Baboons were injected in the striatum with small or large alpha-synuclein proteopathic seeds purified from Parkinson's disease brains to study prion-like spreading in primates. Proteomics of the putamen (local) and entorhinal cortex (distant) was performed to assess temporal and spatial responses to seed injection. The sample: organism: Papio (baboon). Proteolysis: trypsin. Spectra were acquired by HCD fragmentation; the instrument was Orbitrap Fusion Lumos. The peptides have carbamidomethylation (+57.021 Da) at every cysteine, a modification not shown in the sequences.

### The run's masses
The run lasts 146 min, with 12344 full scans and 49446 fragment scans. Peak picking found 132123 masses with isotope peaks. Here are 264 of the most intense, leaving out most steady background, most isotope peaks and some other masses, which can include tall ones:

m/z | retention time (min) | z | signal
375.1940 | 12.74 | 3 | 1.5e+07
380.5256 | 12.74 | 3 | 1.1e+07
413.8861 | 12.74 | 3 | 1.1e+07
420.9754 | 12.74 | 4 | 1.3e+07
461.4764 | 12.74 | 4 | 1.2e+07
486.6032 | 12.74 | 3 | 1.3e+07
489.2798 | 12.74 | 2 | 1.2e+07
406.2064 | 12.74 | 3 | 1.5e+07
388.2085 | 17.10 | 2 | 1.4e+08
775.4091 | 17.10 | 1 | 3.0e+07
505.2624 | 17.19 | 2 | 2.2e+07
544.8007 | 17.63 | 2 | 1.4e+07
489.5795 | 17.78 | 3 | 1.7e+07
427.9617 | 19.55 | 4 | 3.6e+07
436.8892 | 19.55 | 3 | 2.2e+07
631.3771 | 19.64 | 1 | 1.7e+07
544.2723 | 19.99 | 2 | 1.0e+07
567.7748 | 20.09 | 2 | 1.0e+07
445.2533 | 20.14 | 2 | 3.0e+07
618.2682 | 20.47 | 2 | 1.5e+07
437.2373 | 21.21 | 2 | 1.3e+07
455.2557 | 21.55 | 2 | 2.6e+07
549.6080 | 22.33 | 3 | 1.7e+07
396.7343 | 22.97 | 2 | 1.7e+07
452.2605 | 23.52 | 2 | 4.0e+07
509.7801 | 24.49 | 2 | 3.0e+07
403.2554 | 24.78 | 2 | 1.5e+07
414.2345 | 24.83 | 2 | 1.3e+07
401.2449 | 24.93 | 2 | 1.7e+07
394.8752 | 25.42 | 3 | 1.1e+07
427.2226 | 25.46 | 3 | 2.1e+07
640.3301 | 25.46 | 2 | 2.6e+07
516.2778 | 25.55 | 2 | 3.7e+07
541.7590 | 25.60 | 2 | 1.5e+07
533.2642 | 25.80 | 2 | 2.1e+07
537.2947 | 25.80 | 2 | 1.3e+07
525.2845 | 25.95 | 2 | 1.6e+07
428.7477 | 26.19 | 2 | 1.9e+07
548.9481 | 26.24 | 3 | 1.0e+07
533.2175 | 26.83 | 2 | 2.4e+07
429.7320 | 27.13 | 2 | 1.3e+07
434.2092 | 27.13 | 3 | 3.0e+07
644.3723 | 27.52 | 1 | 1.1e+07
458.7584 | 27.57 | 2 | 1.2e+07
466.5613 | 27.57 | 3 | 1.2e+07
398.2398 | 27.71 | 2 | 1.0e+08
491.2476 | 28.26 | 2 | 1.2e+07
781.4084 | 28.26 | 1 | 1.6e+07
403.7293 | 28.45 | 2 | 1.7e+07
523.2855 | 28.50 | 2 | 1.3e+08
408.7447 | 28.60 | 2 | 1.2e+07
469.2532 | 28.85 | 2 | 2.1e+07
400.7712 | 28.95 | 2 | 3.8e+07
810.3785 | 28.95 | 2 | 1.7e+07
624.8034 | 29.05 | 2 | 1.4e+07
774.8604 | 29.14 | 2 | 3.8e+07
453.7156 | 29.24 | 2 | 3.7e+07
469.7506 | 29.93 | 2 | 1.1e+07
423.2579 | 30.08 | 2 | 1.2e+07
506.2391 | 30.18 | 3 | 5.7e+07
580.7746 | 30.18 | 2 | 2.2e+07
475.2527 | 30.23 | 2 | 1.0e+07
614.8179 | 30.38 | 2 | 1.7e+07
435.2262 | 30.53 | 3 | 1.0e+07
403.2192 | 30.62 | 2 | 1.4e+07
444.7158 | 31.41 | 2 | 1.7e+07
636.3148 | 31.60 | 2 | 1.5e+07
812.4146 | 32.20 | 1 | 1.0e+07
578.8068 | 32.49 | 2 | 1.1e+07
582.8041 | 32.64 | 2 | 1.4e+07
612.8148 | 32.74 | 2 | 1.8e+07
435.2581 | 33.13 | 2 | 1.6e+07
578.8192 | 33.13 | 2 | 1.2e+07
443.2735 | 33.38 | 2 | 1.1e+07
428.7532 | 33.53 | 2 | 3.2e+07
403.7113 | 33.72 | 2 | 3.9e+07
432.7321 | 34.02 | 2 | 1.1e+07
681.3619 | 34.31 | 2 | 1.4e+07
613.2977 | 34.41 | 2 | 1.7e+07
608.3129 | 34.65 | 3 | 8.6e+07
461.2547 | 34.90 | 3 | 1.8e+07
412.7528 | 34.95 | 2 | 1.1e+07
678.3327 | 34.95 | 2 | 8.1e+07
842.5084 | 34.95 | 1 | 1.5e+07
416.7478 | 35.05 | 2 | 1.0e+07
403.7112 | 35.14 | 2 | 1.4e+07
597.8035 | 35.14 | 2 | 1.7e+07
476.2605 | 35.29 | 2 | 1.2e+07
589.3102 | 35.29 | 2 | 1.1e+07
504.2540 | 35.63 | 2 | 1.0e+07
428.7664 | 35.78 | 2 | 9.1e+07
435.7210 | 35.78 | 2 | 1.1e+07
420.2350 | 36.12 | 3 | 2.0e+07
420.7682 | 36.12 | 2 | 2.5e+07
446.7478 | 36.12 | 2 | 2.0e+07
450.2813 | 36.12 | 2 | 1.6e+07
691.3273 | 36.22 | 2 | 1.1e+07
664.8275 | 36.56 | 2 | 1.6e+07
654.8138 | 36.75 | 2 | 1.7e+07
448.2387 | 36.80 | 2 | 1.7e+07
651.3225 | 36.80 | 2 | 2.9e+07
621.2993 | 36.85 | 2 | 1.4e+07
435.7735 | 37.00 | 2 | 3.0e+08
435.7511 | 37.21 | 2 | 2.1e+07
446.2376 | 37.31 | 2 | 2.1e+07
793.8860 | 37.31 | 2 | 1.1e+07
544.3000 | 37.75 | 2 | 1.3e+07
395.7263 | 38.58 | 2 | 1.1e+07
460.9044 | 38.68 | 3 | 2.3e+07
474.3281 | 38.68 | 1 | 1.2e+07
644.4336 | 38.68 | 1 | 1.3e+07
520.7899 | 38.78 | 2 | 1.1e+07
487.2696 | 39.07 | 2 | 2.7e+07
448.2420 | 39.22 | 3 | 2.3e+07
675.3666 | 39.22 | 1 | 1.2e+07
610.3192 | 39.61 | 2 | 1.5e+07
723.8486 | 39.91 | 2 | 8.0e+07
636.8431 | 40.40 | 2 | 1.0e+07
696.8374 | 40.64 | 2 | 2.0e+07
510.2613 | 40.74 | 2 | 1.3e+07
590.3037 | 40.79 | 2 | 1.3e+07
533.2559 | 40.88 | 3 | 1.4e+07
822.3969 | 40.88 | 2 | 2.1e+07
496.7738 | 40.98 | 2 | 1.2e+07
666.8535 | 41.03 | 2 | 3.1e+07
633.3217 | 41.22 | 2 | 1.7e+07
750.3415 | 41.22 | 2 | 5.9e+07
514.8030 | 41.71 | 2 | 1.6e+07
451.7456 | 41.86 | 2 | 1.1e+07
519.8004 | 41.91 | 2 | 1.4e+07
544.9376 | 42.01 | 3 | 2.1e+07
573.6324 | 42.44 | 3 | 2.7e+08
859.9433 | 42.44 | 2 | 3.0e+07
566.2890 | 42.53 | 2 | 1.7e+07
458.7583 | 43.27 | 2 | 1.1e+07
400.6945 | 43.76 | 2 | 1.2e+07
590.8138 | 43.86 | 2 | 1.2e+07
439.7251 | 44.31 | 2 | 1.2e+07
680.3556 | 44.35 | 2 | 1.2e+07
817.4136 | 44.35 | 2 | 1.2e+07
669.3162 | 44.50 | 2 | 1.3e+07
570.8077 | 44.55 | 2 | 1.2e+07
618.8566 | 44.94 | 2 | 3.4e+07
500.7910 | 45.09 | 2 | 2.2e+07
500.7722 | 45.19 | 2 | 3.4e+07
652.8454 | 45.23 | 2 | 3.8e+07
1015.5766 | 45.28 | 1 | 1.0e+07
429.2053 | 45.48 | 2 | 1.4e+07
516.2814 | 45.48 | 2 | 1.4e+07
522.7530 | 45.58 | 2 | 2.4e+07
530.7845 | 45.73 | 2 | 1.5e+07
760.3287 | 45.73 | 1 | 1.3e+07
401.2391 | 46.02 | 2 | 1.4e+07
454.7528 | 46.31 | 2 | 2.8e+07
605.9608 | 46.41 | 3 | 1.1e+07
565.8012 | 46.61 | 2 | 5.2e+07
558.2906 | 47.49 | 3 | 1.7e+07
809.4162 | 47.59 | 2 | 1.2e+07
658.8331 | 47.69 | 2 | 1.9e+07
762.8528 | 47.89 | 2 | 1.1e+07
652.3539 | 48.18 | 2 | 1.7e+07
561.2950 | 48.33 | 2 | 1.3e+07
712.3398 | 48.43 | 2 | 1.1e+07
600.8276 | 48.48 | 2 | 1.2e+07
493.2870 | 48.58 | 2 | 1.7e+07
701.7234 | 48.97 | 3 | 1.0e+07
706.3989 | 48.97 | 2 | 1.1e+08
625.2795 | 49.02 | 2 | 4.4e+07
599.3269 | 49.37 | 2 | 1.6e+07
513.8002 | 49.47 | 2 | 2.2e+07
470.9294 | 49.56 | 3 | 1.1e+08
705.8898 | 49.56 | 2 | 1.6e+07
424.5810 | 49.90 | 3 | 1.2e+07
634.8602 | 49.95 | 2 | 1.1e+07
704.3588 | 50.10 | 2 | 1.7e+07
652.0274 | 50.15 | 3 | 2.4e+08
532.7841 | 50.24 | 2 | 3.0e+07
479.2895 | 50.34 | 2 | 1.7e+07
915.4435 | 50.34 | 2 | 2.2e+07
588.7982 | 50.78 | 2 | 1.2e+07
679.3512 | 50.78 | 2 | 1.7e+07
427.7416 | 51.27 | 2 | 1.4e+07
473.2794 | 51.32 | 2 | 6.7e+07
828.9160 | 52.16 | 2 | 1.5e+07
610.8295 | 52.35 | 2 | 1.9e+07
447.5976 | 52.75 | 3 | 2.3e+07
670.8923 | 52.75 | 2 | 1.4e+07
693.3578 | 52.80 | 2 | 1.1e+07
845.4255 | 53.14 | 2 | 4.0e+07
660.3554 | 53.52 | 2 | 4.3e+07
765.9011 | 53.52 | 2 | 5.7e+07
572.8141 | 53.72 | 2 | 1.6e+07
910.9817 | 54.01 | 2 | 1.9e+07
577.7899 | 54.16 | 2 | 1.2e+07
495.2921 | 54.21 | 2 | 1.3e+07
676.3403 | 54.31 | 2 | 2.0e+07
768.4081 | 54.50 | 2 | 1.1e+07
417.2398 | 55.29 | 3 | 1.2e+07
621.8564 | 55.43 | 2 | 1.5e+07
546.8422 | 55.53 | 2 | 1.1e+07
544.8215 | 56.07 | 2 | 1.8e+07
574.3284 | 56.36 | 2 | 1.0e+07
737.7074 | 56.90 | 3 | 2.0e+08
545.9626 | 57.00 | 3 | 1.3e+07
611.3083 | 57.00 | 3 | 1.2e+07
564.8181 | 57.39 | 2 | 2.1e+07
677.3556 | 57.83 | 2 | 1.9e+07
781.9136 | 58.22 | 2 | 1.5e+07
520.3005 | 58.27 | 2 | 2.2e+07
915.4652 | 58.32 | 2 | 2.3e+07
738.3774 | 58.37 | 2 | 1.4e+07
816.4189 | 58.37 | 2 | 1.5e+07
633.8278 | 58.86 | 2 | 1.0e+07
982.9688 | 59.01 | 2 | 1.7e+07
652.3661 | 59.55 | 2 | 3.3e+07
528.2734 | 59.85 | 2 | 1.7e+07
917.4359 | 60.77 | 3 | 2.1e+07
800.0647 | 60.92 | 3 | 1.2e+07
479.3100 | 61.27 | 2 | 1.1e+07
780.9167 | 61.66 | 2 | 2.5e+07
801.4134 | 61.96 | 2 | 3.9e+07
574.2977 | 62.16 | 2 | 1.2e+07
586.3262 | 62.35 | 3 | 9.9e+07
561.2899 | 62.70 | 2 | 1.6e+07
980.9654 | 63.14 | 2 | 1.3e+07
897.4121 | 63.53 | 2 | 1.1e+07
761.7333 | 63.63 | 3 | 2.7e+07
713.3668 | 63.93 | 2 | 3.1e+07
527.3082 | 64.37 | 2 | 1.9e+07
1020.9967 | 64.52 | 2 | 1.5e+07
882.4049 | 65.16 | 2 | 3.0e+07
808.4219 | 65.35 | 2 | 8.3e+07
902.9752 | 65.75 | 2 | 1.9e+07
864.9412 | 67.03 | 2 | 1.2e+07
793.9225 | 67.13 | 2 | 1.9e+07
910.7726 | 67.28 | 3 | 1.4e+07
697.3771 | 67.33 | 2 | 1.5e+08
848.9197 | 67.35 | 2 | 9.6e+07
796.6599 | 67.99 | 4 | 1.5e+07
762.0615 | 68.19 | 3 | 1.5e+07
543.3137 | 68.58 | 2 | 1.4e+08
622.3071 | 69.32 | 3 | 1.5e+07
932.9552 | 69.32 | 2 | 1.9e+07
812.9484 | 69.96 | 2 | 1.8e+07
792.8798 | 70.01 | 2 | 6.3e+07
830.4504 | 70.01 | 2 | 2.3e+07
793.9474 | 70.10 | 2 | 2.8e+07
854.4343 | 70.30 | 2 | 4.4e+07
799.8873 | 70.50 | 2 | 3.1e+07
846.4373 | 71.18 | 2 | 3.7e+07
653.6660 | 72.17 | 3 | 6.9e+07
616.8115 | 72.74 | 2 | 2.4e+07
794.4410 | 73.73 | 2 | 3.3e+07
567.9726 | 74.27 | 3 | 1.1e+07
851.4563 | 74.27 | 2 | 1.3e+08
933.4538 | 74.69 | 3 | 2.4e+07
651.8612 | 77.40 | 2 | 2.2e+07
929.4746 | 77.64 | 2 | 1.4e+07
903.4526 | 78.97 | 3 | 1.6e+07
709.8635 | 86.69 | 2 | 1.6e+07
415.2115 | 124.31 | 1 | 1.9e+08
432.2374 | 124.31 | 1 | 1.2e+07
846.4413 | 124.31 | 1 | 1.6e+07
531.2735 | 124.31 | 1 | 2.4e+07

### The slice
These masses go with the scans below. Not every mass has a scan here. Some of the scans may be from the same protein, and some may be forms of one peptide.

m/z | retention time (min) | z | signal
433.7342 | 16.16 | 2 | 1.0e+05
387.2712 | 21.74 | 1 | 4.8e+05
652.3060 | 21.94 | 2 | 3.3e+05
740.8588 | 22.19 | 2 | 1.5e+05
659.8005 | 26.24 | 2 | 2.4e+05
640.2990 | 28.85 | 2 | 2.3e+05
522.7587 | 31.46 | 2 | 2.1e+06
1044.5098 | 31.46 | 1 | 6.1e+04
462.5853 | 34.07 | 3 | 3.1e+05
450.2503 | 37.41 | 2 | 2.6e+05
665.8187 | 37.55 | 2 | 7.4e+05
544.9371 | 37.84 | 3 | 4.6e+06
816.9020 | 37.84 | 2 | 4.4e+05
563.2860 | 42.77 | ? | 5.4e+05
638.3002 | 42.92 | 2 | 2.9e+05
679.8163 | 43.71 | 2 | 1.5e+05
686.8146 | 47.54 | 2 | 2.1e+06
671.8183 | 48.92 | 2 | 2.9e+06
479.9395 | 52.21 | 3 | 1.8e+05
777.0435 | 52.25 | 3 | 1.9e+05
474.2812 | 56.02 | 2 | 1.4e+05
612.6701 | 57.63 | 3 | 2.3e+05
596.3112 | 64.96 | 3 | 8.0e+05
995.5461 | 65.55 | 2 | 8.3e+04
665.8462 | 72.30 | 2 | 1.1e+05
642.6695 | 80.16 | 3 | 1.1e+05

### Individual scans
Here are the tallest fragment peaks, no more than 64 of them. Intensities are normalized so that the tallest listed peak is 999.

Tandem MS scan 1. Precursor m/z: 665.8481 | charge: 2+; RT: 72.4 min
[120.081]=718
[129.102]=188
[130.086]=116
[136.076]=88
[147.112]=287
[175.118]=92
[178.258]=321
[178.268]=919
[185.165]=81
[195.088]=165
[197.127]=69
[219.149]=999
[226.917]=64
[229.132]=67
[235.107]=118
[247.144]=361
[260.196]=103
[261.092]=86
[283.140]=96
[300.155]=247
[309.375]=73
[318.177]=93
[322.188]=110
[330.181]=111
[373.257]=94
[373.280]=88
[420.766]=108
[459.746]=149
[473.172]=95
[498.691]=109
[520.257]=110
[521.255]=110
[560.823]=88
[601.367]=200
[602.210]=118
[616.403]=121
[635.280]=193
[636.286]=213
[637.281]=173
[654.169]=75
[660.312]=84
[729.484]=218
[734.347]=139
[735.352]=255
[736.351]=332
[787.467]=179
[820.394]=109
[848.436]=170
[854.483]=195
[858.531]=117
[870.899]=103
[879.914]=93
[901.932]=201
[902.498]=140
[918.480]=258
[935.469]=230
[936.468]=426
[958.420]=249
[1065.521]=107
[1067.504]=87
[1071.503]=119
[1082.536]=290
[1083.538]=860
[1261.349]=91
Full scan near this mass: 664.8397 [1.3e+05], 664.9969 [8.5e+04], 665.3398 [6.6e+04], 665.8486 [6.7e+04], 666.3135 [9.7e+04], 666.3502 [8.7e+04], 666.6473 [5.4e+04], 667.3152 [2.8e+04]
Peak labels: y1 +K 147.112, y2 +L 260.196, y3 +L 373.280, y5 +KD 616.403, y6 +L 729.484, y7 +E 858.531, b4 473.172, b5 +E 602.210, b8 +LKD 958.420, b9 +L 1071.503, y1-H2O 129.102, y1-NH3 130.086, y7-H2O++ 420.766
Proposed sequence: [Gln->pyro-Glu]-QTMEELKDLLK
Estimated confidence: probable, 90%

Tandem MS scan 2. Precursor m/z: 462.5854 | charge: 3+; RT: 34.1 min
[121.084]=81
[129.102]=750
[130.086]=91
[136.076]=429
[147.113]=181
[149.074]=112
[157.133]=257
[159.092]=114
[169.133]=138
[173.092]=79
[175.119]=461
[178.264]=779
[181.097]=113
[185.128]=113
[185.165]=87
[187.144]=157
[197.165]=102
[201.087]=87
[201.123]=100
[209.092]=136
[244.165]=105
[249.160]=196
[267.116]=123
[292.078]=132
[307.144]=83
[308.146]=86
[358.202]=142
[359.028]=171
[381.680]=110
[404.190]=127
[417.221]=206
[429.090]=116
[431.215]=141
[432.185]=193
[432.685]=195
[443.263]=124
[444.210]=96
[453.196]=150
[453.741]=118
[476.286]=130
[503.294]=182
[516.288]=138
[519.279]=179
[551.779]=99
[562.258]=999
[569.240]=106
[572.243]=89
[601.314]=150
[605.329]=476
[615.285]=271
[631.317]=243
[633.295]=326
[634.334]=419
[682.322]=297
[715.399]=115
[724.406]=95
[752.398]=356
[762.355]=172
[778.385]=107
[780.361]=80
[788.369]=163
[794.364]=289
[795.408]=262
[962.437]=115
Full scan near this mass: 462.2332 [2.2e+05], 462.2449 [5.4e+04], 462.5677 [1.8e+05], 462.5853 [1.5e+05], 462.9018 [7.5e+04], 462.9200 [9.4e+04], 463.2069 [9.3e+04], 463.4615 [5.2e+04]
Peak labels: y1 +K 147.113, y4 +PQA 443.263, y9++ 551.779, y10++ +V 601.314, b2 +AL 185.128, y1-H2O 129.102, y1-NH3 130.086, y2-NH3 201.123, a2 157.133, immonium W 159.092
Proposed sequence: ALVSEWKEPQAK
Estimated confidence: probable, 90%

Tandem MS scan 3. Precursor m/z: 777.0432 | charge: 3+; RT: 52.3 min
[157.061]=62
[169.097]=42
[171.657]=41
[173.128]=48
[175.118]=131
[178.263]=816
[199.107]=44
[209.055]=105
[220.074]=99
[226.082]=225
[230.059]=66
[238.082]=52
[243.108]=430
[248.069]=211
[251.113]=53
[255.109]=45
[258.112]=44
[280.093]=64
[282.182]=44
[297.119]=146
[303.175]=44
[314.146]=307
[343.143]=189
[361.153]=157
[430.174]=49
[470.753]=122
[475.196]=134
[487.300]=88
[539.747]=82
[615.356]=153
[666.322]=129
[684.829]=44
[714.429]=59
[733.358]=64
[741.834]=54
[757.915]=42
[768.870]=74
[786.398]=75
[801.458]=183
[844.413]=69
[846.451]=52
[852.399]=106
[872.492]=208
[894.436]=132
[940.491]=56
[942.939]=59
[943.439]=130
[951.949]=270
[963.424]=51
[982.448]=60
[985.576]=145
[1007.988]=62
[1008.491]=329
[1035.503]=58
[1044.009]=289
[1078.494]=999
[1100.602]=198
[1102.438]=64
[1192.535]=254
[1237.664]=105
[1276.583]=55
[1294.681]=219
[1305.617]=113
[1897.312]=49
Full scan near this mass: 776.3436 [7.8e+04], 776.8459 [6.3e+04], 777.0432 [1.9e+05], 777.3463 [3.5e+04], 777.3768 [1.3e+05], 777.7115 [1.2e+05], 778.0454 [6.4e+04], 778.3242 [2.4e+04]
Peak labels: y1 +R 175.118, y2 +Q 303.175, y4 +AL 487.300, y5 +Q 615.356, y6 +V 714.429, y7 +S 801.458, y8 +A 872.492, y9 +L 985.576, y10 +D 1100.602, y11 +H 1237.664, y12 +G 1294.681, y14++ +NY 786.398, y16++ +TD 894.436, y17++ +N[Deamidated] 951.949, y18++ +L 1008.491, y19++ +A 1044.009, b2 +NQ 243.108, b3 +A 314.146, y17-H2O++ 942.939, y17-NH3++ 943.439, y19-NH3++ 1035.503, b2-NH3 226.082, b3-NH3 297.119
Proposed sequence: NQALN[Deamidated]TDNYGHDLASVQALQR
Estimated confidence: secure, 98%

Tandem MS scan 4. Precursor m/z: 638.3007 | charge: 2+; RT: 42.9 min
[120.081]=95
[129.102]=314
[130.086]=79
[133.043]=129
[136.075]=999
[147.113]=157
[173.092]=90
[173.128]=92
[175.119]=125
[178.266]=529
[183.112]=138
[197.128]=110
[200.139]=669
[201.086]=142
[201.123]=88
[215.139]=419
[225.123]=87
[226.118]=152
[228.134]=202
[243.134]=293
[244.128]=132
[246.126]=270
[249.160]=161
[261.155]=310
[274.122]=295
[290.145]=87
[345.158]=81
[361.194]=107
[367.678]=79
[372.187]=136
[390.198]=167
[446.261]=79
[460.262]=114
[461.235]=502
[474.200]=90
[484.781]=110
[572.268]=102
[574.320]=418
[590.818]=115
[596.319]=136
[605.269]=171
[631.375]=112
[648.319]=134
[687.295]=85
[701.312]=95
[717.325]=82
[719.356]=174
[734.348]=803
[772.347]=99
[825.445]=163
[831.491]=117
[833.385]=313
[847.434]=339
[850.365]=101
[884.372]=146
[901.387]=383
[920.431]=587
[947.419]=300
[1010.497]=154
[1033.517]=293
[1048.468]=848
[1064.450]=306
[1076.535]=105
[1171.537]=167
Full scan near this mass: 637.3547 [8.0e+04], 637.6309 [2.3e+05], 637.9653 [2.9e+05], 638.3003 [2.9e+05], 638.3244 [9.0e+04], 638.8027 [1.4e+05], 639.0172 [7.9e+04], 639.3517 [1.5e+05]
Peak labels: y1 +R 175.119, y2 +D 290.145, y4 +WE 605.269, y6 +VE 833.385, y7 +N 947.419, y8 +T 1048.468, b2 +NL 228.134, y9-H2O++ 572.268, a2 200.139
Proposed sequence: NLTNVEWEDR
Estimated confidence: secure, 99%
Probable co-eluting peptide: VDKNDEAEYICIAENK, charge 3, m/z 637.63; its peaks: y1 147.113, y2 261.155, y3 390.198, y4 461.235, y5 574.320, b6 701.312, y6 734.348, b7 772.347, y7 847.434, b8 901.387, y8 1010.497, b9 1064.450

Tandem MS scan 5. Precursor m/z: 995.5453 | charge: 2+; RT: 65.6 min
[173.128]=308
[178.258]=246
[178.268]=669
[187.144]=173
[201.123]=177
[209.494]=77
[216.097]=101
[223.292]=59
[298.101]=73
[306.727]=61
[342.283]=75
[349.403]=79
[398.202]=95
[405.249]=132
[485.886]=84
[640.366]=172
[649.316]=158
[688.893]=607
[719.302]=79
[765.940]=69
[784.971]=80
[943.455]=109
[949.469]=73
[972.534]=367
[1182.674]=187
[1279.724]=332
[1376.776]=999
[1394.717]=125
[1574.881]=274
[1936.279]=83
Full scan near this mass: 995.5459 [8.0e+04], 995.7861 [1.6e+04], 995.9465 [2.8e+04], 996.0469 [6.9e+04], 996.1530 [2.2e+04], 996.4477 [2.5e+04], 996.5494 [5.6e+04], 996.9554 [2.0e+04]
Peak labels: y6 649.316, y9 +PIL 972.534, y11 +PI 1182.674, y12 +P 1279.724, y12++ 640.366, y13 +P 1376.776, y13++ 688.893, y15 +PT 1574.881, b2 +SL 201.123, b4-H2O 398.202, a2 173.128, SQ internal 216.097, PPPI internal 405.249
Proposed sequence: SLSQPTPPPIPILSQSEAK
Estimated confidence: probable, 90%

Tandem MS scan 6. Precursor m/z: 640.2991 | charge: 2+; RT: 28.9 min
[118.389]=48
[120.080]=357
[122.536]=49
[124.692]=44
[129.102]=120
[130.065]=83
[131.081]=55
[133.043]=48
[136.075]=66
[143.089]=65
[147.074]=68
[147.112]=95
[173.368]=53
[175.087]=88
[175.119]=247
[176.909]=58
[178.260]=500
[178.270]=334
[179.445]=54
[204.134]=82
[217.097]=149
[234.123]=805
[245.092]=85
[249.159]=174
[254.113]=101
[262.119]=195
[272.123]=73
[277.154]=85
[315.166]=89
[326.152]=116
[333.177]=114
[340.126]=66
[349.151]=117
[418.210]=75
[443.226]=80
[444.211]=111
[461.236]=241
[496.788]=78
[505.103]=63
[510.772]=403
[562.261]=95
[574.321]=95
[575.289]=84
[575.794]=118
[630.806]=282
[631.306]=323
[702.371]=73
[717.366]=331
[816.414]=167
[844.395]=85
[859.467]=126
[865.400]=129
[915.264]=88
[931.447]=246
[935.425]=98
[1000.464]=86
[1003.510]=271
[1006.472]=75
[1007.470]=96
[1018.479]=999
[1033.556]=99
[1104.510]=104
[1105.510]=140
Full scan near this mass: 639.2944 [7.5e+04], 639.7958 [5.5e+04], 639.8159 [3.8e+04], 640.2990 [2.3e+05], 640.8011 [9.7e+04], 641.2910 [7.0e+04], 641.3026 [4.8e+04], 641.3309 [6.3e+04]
Peak labels: none made
Proposed sequence: no confident match

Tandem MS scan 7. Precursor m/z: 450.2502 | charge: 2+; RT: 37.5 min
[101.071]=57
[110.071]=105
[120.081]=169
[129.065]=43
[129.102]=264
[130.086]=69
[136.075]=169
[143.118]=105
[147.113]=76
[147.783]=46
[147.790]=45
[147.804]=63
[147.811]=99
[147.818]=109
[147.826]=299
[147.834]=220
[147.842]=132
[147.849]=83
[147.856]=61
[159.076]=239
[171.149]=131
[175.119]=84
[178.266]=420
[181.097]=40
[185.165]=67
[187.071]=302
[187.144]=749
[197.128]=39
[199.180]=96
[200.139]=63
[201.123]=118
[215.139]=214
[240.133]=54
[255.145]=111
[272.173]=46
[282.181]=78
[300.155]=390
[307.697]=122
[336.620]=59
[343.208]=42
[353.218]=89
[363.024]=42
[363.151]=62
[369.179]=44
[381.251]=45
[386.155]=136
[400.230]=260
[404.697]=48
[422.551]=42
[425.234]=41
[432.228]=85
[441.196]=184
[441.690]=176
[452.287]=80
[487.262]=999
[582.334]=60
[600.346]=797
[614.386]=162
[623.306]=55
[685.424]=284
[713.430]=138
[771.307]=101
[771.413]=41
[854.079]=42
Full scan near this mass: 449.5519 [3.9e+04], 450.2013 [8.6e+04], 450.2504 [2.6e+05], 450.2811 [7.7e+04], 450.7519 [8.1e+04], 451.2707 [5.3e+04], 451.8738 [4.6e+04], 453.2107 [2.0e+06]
Peak labels: y1 +R 175.119, y2 +P 272.173, y3 +A 343.208, y4 +G 400.230, y5 +S 487.262, y6 +L 600.346, y7 +L 713.430, b2 +DA 187.071, b3 +L 300.155, y2-NH3 255.145, y6-H2O 582.334, a2 159.076
Proposed sequence: DALLSGAPR
Estimated confidence: secure, 99%

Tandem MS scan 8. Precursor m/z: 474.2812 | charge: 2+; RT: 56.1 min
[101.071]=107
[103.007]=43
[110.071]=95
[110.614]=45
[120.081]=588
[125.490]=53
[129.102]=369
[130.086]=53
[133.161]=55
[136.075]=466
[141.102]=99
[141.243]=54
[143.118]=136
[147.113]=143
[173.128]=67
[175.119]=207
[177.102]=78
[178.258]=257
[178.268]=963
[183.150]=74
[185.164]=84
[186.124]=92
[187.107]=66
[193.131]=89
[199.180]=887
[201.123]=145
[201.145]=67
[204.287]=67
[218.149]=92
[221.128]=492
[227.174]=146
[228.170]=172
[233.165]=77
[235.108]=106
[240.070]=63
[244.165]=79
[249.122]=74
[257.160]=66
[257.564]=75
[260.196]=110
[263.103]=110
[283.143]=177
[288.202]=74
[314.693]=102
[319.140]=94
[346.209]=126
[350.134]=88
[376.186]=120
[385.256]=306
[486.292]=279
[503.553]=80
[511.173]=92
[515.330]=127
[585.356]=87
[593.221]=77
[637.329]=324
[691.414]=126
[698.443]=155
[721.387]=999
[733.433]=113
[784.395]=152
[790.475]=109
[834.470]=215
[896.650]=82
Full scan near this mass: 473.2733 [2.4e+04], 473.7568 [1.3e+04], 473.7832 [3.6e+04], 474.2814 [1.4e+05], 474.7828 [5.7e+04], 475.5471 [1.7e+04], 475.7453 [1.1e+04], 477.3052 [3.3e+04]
Peak labels: y1 +K 147.113, y2 +A 218.149, y3 +Q 346.209, y6 +DFL 721.387, y7 +I 834.470, b2 +LI 227.174, y1-H2O 129.102, y1-NH3 130.086, y2-NH3 201.123, a2 199.180, IDF internal 376.186, immonium Q 101.071, immonium F 120.081
Proposed sequence: LIDFLQAK
Estimated confidence: favoured, 70%
Other candidates: something unlisted - outside chance, 30%

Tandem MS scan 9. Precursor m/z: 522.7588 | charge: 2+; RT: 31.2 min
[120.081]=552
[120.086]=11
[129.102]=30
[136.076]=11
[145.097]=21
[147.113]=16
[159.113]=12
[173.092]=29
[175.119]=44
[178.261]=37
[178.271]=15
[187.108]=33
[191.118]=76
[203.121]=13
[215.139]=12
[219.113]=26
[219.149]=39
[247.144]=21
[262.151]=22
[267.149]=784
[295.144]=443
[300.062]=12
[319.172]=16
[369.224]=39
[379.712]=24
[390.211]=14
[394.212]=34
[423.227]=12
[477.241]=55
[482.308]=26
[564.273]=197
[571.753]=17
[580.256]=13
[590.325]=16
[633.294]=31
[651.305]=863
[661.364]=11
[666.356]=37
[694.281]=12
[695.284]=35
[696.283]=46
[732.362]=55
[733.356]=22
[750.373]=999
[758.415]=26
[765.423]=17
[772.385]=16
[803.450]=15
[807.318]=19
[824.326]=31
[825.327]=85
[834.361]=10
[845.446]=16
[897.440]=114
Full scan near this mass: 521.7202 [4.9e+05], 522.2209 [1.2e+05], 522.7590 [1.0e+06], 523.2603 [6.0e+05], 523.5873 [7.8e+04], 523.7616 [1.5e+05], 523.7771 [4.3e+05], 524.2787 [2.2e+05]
Peak labels: y1 +R 175.119, y2 +S 262.151, y3 +Q 390.211, y4 +S 477.241, y5 +S 564.273, y6 +S 651.305, y7 +V 750.373, y8 +F 897.440, b2 +FF 295.144, b3 +V 394.212, y6-H2O 633.294, y7-H2O 732.362, a2 267.149, VS-CO internal 159.113, VS internal 187.108, FV-CO internal 219.149, FV internal 247.144, immonium F 120.081
Proposed sequence: FFVSSSQSR
Estimated confidence: secure, 99%

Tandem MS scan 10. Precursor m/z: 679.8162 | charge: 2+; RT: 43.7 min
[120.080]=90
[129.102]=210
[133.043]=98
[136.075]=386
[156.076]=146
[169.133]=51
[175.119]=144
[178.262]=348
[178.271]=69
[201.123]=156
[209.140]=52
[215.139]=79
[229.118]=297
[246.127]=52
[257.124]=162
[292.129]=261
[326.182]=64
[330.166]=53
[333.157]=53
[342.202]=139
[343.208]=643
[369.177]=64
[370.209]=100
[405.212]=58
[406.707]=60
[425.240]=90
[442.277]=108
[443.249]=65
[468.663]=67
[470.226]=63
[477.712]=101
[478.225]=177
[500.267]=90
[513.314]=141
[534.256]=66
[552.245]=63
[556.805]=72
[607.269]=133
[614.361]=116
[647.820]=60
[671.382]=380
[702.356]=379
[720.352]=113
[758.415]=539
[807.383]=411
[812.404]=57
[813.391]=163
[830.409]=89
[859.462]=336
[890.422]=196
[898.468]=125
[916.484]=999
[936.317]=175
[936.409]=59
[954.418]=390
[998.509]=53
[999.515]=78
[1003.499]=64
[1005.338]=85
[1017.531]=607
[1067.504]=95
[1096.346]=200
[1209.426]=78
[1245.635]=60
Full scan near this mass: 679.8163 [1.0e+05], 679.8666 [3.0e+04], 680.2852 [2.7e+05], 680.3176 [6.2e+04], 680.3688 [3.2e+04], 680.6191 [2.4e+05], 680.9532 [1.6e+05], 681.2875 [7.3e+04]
Peak labels: y1 +R 175.119, y4 +SSE 478.225, y5 +E 607.269, y6 +L 720.352, y7 +S 807.383, y8 +M[Oxidation] 954.418, y8++ 477.712, y9 +L 1067.504, y9++ 534.256, b3 +AGY 292.129, b4 +L 405.212, b5 +M[Oxidation] 552.245, y8-CH4SO 890.422, y8-H2O 936.409, y9-CH4SO 1003.499, prec-CH4SO++ 647.820, SLE internal 330.166, immonium Y 136.075
Proposed sequence: AGYLM[Oxidation]SLESSER
Estimated confidence: secure, 99%
Probable co-eluting peptide: LDLTGTSGTAVPAR, charge 2, m/z 679.87; its peaks: b2 229.118, b3 342.202, y3 343.208, y4 442.277, b4 443.249, y5 513.314, y6 614.361, y7 671.382, y8 758.415, y9 859.462, y10 916.484, y11 1017.531, y13 1245.635

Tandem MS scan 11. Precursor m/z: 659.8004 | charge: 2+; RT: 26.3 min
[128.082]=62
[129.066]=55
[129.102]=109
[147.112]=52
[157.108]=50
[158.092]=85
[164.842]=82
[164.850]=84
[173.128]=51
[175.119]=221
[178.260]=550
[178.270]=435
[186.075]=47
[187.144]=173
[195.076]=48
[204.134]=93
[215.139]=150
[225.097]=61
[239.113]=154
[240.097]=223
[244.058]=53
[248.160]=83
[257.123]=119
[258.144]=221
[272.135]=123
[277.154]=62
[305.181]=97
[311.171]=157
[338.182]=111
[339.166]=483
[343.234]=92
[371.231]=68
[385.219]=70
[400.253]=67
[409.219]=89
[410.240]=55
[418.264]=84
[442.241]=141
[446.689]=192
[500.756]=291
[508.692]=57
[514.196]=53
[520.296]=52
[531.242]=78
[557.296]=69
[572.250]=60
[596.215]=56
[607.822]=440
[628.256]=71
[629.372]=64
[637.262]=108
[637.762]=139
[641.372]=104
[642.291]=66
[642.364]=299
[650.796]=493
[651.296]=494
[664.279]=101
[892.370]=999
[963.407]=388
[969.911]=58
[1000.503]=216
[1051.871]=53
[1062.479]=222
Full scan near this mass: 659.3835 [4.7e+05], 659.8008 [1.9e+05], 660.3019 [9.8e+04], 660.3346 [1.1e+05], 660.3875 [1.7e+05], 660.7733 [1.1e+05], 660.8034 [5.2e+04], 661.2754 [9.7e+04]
Peak labels: y1 +K 147.112, y2 +G 204.134, y3 +T 305.181, y6 +DDE 664.279, y8 +PM 892.370, y8++ 446.689, y9 +A 963.407, y10 +V 1062.479, b2 +QQ 257.123, y1-H2O 129.102, y5-H2O 531.242, b2-H2O 239.113, b2-NH3 240.097, b3-H2O 338.182, b3-NH3 339.166, b4-H2O 409.219, prec-H2O++ 650.796, prec-H2O++ iso1 651.296
Proposed sequence: QQVAPMDDETGK
Estimated confidence: secure, 99%

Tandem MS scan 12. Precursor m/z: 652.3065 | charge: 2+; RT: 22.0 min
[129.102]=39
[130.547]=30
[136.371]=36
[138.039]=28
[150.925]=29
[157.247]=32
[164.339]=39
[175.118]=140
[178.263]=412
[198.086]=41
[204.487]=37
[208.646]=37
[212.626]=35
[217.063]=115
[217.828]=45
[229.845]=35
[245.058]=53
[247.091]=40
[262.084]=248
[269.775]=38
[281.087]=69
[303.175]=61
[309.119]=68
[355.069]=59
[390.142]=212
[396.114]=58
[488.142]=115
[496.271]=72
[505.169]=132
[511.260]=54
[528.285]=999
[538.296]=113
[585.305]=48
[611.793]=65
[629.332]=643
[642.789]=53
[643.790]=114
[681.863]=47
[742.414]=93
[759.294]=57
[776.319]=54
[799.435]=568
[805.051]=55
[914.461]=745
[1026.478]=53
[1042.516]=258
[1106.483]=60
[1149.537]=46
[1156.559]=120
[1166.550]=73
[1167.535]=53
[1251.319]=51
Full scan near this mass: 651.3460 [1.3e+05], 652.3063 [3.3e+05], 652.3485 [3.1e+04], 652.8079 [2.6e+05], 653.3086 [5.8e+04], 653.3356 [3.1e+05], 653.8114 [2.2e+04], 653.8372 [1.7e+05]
Peak labels: y1 +R 175.118, y2 +Q 303.175, y4 +PQ 528.285, y5 +T 629.332, y6 +L 742.414, y7 +G 799.435, y8 +D 914.461, y9 +Q 1042.516, y10 +N 1156.559, b2 +M[Oxidation]N 262.084, b3 +Q 390.142, b4 +D 505.169, b7 +GLT 776.319, y4-NH3 511.260, b2-CH4SO 198.086, b2-NH3 245.058, b4-NH3 488.142, b7-NH3 759.294, prec-NH3++ 643.790
Proposed sequence: M[Oxidation]NQDGLTPQQR
Estimated confidence: secure, 99%

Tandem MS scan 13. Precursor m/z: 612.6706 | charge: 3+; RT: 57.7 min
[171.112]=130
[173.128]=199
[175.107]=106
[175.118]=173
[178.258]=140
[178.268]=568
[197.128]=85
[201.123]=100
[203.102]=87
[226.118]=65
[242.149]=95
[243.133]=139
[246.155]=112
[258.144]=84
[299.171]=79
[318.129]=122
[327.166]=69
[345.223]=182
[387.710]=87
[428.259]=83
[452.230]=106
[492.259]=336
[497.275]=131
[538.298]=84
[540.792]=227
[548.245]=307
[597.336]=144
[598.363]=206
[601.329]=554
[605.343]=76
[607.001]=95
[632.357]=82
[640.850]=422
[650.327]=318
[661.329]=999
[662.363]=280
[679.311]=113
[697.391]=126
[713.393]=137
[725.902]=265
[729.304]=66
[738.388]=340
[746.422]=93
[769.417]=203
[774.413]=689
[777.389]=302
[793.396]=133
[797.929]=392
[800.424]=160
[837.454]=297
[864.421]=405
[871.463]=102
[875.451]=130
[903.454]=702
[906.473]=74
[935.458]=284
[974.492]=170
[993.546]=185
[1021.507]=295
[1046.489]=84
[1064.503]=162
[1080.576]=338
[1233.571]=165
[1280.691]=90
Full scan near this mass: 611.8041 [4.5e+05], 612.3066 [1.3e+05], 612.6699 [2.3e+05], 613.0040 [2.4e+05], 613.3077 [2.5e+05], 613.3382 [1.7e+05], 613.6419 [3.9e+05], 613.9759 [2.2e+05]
Peak labels: y1 +R 175.118, y5 601.329, y6 +H 738.388, y7 +V 837.454, y9 +GV 993.546, y9++ 497.275, y10 +S 1080.576, y10++ 540.792, y11++ +L 597.336, y12 +S 1280.691, y12++ 640.850, y13++ +L 697.391, y14++ +G 725.902, y15++ +S 769.417, y16++ +G 797.929, b3 +AGL 242.149, b4 +G 299.171, b7-H2O 538.298, LGS internal 258.144
Proposed sequence: AGLGSGLSLSGVVHPELSR
Estimated confidence: secure, 99%
Probable co-eluting peptide: RFDEILEASDGIM[Oxidation]VAR, charge 3, m/z 613.31; its peaks: y2 246.155, y3 345.223, y4 492.259, b4 548.245, y5 605.343, b5 661.329, y6 662.363, b6 774.413, y7 777.389, y8 864.421, b7 903.454, y9 935.458, b8 974.492, y10 1064.503, b11 1233.571

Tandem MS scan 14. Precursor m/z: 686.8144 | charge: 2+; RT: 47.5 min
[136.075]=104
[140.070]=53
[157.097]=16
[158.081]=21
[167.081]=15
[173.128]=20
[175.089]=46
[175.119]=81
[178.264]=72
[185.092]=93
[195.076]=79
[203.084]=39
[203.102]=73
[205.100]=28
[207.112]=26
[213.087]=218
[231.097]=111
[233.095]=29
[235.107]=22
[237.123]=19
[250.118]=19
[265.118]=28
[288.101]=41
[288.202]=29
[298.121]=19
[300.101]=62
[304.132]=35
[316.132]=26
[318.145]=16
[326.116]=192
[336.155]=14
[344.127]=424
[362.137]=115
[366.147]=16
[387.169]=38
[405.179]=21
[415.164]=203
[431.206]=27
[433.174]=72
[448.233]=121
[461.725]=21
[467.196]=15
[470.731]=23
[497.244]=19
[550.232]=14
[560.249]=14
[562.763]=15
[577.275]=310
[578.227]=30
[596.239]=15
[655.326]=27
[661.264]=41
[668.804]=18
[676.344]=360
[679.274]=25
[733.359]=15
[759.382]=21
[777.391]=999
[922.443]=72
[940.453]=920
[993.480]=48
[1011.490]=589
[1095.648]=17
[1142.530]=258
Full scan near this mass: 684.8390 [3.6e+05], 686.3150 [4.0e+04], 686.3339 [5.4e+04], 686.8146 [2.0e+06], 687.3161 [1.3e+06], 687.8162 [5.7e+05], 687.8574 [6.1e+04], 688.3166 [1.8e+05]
Peak labels: y1 +R 175.119, y2 +L 288.202, y3 +C 448.233, y4 +E 577.275, y5 +V 676.344, y6 +T 777.391, y7 +Y 940.453, y7++ 470.731, y8 +A 1011.490, y9 +M 1142.530, b2 +ET 231.097, b3 +M 362.137, b4 +A 433.174, b5 +Y 596.239, y3-NH3 431.206, y4-NH3 560.249, y6-H2O 759.382, y7-H2O 922.443, y7-H2O++ 461.725, y8-H2O 993.480, y8-H2O++ 497.244, y9-H2O++ 562.763, b2-H2O 213.087, b3-H2O 344.127, b4-H2O 415.164, b5-H2O 578.227, b6-H2O 679.274, a2 203.102, a4 405.179, MA-CO internal 175.089, MA internal 203.084, TM-CO internal 205.100, AY-CO internal 207.112, TM internal 233.095, AY internal 235.107, YT-CO internal 237.123, YT internal 265.118, TMA internal 304.132, AYT-H2O internal 318.145, AYT internal 336.155, MAY internal 366.147, TMAY internal 467.196, immonium Y 136.075
Proposed sequence: ETMAYTVECLR
Estimated confidence: secure, 99%

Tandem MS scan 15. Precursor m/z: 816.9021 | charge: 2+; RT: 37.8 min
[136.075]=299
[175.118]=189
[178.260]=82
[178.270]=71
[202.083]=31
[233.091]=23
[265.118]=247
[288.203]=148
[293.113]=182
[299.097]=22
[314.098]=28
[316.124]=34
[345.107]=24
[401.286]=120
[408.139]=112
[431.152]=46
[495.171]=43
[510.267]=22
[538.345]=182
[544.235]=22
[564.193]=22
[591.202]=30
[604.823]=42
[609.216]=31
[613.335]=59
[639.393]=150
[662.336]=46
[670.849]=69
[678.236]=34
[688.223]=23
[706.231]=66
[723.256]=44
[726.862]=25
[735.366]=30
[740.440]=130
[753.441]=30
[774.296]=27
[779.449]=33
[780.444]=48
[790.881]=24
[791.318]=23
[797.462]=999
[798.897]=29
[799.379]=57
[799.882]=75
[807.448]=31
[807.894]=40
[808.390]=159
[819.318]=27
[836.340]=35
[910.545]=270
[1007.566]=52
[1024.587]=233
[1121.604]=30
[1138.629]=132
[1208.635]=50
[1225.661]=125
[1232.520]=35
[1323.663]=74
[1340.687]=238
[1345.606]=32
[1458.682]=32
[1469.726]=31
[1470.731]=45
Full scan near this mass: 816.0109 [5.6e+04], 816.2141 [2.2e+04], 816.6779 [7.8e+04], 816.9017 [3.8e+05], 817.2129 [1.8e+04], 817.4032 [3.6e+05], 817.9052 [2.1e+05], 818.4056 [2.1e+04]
Peak labels: y1 +R 175.118, y2 +L 288.203, y3 +L 401.286, y4 +H 538.345, y5 +T 639.393, y6 +T 740.440, y7 +G 797.462, y8 +L 910.545, y9 +N 1024.587, y10 +N 1138.629, y11 +S 1225.661, y11++ 613.335, y12 +D 1340.687, y12++ 670.849, y13 +E 1469.726, y13++ 735.366, b2 +YE 293.113, b3 +D 408.139, b4 +S 495.171, b5 +N 609.216, b6 +N 723.256, b7 +L 836.340, b11 1232.520, b12 +L 1345.606, b13 +L 1458.682, y7-H2O 779.449, y9-NH3 1007.566, y10-NH3 1121.604, y11-NH3 1208.635, y11-NH3++ 604.823, y12-NH3 1323.663, y12-NH3++ 662.336, y13-NH3++ 726.862, b5-H2O 591.202, b6-NH3 706.231, b7-NH3 819.318, a2 265.118, prec-H2O++ 807.894, prec-NH3++ 808.390, SN internal 202.083, SNN internal 316.124, DSNN internal 431.152, immonium Y 136.075, y13 iso1 1470.731
Proposed sequence: YEDSNNLGTTHLLR
Estimated confidence: secure, 99%

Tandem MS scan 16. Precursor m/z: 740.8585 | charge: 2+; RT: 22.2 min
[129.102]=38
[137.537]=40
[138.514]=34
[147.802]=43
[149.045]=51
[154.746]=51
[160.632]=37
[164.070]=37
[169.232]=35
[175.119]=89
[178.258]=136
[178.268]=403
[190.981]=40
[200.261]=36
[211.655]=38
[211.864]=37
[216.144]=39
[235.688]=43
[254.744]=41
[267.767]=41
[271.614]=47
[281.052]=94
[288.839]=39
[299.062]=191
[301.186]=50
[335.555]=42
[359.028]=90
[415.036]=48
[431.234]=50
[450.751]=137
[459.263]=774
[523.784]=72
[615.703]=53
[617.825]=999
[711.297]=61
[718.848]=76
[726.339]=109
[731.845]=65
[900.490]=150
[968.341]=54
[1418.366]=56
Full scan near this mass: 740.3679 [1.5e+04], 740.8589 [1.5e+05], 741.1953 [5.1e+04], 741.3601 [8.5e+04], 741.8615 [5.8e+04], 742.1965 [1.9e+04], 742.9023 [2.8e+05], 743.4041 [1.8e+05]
Peak labels: none made
Proposed sequence: no reliable match

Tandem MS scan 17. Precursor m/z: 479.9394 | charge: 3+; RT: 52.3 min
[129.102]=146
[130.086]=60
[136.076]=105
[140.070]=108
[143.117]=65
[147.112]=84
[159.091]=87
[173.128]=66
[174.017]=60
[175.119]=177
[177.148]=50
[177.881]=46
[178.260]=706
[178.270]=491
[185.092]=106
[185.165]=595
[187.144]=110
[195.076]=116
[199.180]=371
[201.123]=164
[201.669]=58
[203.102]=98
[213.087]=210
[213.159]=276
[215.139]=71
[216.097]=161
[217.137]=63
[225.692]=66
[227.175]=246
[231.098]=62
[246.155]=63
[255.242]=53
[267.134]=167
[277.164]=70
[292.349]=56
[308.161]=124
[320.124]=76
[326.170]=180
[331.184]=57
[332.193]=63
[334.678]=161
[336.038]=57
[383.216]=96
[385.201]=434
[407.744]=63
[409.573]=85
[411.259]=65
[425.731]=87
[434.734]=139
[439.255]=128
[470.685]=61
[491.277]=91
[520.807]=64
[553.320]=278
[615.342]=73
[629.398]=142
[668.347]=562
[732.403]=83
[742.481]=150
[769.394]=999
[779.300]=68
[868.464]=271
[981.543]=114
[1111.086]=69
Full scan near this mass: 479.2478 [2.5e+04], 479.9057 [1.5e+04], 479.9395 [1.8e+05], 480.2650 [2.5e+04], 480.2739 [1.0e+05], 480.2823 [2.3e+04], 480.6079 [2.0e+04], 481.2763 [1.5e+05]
Peak labels: y1 +R 175.119, y2 +A 246.155, y3 +H 383.216, y5 +GL 553.320, y5++ 277.164, y6 +N[Deamidated] 668.347, y6++ 334.678, y7 +T 769.394, y7++ 385.201, y8 +V 868.464, y8++ 434.734, y9 +L 981.543, y9++ 491.277, b2 +ET 231.098, y8-H2O++ 425.731, b2-H2O 213.087, b3-H2O 326.170, b4-H2O 439.255, a2 203.102, VT-CO internal 173.128, LV-CO internal 185.165, TL-CO internal 187.144, LI-CO internal 199.180, VT internal 201.123, LV internal 213.159, TL internal 215.139, LI internal 227.175
Proposed sequence: ETLILVTN[Deamidated]GLHAR
Estimated confidence: secure, 99%

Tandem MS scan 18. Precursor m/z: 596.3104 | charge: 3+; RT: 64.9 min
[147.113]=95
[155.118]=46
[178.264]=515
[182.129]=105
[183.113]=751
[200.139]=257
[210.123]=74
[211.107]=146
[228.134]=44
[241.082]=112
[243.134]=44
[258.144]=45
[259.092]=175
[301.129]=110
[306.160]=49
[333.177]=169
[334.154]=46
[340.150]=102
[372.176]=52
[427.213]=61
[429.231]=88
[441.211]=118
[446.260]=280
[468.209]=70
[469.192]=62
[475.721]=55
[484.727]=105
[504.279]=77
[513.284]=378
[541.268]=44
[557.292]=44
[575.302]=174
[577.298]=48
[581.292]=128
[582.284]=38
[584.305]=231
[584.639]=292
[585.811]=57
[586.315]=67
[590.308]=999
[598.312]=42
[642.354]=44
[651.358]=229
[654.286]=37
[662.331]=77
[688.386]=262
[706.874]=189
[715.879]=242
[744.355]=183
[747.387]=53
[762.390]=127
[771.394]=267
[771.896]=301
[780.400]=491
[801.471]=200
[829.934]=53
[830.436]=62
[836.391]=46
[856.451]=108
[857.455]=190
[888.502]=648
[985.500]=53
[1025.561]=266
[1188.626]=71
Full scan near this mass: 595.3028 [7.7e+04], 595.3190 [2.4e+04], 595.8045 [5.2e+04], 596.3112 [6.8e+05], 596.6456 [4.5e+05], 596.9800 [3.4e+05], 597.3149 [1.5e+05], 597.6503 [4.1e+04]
Peak labels: y1 +K 147.113, y3 +GE 333.177, y4 +L 446.260, y5 +E 575.302, y6 +L 688.386, y7 +L 801.471, y8 +S 888.502, y9 +H 1025.561, y9++ 513.284, y10 +Y 1188.626, y11++ +L 651.358, y12++ +E 715.879, y13++ +E 780.400, y14++ +V 829.934, b2 +QV 228.134, y2-H2O 258.144, y4-NH3 429.231, y5-H2O 557.292, y9-H2O++ 504.279, y10-H2O++ 585.811, y11-H2O++ 642.354, y12-H2O++ 706.874, y13-H2O++ 771.394, b2-H2O 210.123, b2-NH3 211.107, b3-NH3 340.150, b4-H2O 468.209, b4-NH3 469.192, b5-H2O 581.292, b6-H2O 744.355, b7-H2O++ 441.211, b8-H2O++ 484.727, b9-H2O++ 541.268, b11-H2O++ 662.331, b13-H2O++ 747.387, a2 200.139, prec-H2O+++ 590.308, EE-H2O internal 241.082, EL internal 243.134, EE internal 259.092, YH internal 301.129, EEL internal 372.176, y10-H2O++ iso1 586.315, y13-H2O++ iso1 771.896, y14++ iso1 830.436
Proposed sequence: QVEELYHSLLELGEK
Estimated confidence: secure, 99%

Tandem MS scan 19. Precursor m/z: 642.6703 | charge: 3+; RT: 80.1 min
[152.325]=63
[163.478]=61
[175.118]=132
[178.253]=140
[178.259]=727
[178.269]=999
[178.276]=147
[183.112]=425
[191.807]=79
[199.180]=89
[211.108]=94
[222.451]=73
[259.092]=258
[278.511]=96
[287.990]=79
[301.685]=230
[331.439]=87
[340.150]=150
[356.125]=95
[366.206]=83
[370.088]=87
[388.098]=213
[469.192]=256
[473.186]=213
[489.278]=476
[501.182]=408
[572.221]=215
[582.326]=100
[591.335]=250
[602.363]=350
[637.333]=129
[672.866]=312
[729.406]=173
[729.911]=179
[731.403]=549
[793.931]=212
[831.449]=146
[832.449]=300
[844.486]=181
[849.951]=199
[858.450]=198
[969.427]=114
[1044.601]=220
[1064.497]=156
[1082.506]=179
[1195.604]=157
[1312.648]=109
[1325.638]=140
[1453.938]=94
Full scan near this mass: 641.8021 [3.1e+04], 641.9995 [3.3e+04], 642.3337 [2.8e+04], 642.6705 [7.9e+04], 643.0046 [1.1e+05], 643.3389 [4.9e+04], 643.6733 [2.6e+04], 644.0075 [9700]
Peak labels: y1 +R 175.118, y4 +GEK 489.278, y5 +L 602.363, y5++ 301.685, y6 +E 731.403, y6++ 366.206, y7 +L 844.486, y9 +SL 1044.601, y10++ +H 591.335, y11++ +Y 672.866, y12++ +L 729.406, y13++ +E 793.931, y14++ +E 858.450, b2 +[Gln->pyro-Glu]-QV 211.108, b3 +E 340.150, b4 +E 469.192, b8 969.427, b9 +L 1082.506, b10 +L 1195.604, y10-H2O++ 582.326, b9-H2O 1064.497, a2 183.112, EE internal 259.092, y12++ iso1 729.911
Proposed sequence: [Gln->pyro-Glu]-QVEELYHSLLELGEKR
Estimated confidence: secure, 99%

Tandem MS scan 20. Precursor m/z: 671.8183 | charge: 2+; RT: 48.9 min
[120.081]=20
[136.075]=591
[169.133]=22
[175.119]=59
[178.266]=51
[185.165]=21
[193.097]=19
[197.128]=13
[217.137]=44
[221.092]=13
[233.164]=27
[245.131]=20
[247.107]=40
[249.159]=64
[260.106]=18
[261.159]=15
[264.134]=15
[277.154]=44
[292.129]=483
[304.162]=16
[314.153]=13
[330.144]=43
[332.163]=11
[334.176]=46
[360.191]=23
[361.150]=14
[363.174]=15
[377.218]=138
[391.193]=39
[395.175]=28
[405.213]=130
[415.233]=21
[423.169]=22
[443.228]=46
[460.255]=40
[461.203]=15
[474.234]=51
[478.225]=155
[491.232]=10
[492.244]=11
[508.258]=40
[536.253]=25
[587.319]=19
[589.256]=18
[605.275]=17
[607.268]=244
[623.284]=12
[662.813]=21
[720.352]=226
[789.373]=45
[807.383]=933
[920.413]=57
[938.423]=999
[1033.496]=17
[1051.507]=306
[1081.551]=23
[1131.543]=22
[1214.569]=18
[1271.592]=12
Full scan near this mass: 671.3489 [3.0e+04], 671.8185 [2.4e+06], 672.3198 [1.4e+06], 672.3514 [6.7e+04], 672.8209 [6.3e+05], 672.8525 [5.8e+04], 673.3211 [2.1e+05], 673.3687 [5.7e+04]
Relative to scan 10, the neutral mass is about 16.00 Da lighter. The peaks in common include scan 10's b3, b4, y1, y4, y5, y6 and y7. Moved by the same mass: scan 10's b5 to 536.253, y8 to 938.423, y9 to 1051.507.
Peak labels: y1 +R 175.119, y2 +E 304.162, y3 +S 391.193, y4 +S 478.225, y5 +E 607.268, y6 +L 720.352, y7 +S 807.383, y8 +M 938.423, y9 +L 1051.507, y10 +Y 1214.569, y11 +G 1271.592, b3 +AGY 292.129, b4 +L 405.213, b5 +M 536.253, b6 +S 623.284, y4-NH3 461.203, y5-H2O 589.256, y7-H2O 789.373, y8-H2O 920.413, y9-H2O 1033.496, b6-H2O 605.275, a3 264.134, a4 377.218, a5 508.258, prec-H2O++ 662.813, GY-CO internal 193.097, LM-CO internal 217.137, GY internal 221.092, LM internal 245.131, YL-CO internal 249.159, YL internal 277.154, LMS-H2O internal 314.153, LMS internal 332.163, GYL internal 334.176, immonium Y 136.075
Proposed sequence: AGYLMSLESSER
Estimated confidence: secure, 99%

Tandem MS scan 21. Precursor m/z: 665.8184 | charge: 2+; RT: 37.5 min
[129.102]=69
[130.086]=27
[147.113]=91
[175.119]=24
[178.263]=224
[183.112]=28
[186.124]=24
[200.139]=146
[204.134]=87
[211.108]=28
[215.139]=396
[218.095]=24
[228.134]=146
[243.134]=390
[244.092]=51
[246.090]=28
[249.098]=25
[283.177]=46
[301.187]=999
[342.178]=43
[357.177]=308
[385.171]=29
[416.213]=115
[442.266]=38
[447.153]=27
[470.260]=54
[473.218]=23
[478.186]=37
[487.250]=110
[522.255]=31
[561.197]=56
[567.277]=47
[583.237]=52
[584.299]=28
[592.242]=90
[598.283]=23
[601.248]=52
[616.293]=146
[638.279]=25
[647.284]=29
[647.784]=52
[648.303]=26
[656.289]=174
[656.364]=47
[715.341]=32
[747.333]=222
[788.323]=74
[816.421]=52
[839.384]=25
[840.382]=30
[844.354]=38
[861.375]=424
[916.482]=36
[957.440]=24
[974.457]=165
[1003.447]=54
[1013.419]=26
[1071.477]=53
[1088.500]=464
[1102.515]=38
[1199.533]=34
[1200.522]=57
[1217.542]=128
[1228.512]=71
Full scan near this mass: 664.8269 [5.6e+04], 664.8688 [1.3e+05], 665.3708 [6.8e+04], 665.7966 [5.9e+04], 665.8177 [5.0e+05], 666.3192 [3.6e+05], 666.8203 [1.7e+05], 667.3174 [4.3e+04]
Peak labels: y1 +K 147.113, y2 +G 204.134, y3 +P 301.187, y4 +D 416.213, y5 +A 487.250, y6 +E 616.293, y7 +M 747.333, y8 +N 861.375, y9 +L 974.457, y10 +N 1088.500, y11 +E 1217.542, b2 +IE 243.134, b3 +N 357.177, b4 +L 470.260, b5 +N 584.299, b6 +M 715.341, y1-H2O 129.102, y1-NH3 130.086, y2-H2O 186.124, y3-H2O 283.177, y6-H2O 598.283, y8-NH3 844.354, y9-NH3 957.440, y10-NH3 1071.477, y11-H2O 1199.533, y11-NH3 1200.522, b5-NH3 567.277, b9-NH3 1013.419, a2 215.139, a4 442.266, NL-CO internal 200.139, NM-CO internal 218.095, NL internal 228.134, EN internal 244.092, NM internal 246.090, NLN internal 342.178, MEAD internal 447.153, NLNM internal 473.218
Proposed sequence: IENLNMEADPGK
Estimated confidence: secure, 99%

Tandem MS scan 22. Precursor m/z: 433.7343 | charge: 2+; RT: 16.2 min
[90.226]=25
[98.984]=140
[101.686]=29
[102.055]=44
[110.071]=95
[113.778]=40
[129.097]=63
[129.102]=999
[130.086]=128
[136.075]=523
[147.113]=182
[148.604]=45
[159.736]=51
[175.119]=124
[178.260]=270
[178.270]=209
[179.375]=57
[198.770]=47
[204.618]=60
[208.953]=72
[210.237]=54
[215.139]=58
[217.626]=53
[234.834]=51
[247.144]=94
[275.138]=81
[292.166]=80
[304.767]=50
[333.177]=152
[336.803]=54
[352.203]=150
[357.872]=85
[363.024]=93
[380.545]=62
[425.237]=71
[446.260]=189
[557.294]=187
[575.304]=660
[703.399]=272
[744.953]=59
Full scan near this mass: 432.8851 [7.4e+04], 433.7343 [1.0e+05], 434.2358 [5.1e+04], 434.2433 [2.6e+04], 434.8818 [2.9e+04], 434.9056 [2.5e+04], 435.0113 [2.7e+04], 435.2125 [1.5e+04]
Peak labels: y1 +K 147.113, y3 +GE 333.177, y4 +L 446.260, y5 +E 575.304, y6 +K 703.399, y6++ 352.203, b2 +YK 292.166, y1-H2O 129.102, y1-NH3 130.086, y5-H2O 557.294, b2-NH3 275.138, immonium E 102.055, immonium Y 136.075
Proposed sequence: YKELGEK
Estimated confidence: probable, 90%

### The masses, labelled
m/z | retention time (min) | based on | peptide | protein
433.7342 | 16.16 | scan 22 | YKELGEK | PDIA3
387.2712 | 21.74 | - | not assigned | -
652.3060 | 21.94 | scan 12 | M[Oxidation]NQDGLTPQQR | HPCAL4
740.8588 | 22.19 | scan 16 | not assigned | -
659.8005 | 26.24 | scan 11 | QQVAPMDDETGK | SPTAN1
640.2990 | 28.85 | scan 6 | not assigned | -
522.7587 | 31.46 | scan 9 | FFVSSSQSR | BSG
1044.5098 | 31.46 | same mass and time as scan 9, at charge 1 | FFVSSSQSR | BSG
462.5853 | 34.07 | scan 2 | ALVSEWKEPQAK | DDB1
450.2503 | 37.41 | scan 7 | DALLSGAPR | BSG
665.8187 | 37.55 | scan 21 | IENLNMEADPGK | BSG
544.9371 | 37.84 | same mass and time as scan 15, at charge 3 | YEDSNNLGTTHLLR | UQCRC2
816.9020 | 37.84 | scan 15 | YEDSNNLGTTHLLR | UQCRC2
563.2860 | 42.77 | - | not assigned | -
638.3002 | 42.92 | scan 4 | NLTNVEWEDR | GRIN2B
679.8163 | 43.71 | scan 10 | AGYLM[Oxidation]SLESSER | UQCRC2
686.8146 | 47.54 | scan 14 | ETMAYTVECLR | UQCRC2
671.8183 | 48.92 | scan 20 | AGYLMSLESSER | UQCRC2
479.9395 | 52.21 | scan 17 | ETLILVTN[Deamidated]GLHAR | HAPLN2
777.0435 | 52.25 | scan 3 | NQALN[Deamidated]TDNYGHDLASVQALQR | SPTAN1
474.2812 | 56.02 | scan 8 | LIDFLQAK (uncertain) | CIT, if the peptide is right
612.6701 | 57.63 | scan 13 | AGLGSGLSLSGVVHPELSR | ACADVL
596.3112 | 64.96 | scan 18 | QVEELYHSLLELGEK | SPTAN1
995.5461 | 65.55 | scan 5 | SLSQPTPPPIPILSQSEAK | MACF1
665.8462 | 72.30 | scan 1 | [Gln->pyro-Glu]-QTMEELKDLLK | HGS
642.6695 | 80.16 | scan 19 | [Gln->pyro-Glu]-QVEELYHSLLELGEKR | SPTAN1

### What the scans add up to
- Scans 3, 11, 18 and 19: 4 peptides of Spectrin alpha chain, non-erythrocytic 1 (SPTAN1, A0A2I3M9C3, Papio anubis). These scans cover residues 1094-1105, 1204-1219 and 1389-1409 of its 2613 residues.
- Scans 7, 9 and 21: 3 peptides of Basigin (BSG, A0A2I3LHK2, Papio anubis). These scans cover residues 271-279, 331-339 and 344-355 of its 442 residues.
- Scans 10, 14, 15 and 20: 3 peptides of Cytochrome b-c1 complex subunit 2, mitochondrial (UQCRC2, A0A096NHA5, Papio anubis). These scans cover residues 71-84, 117-127 and 380-391 of its 453 residues.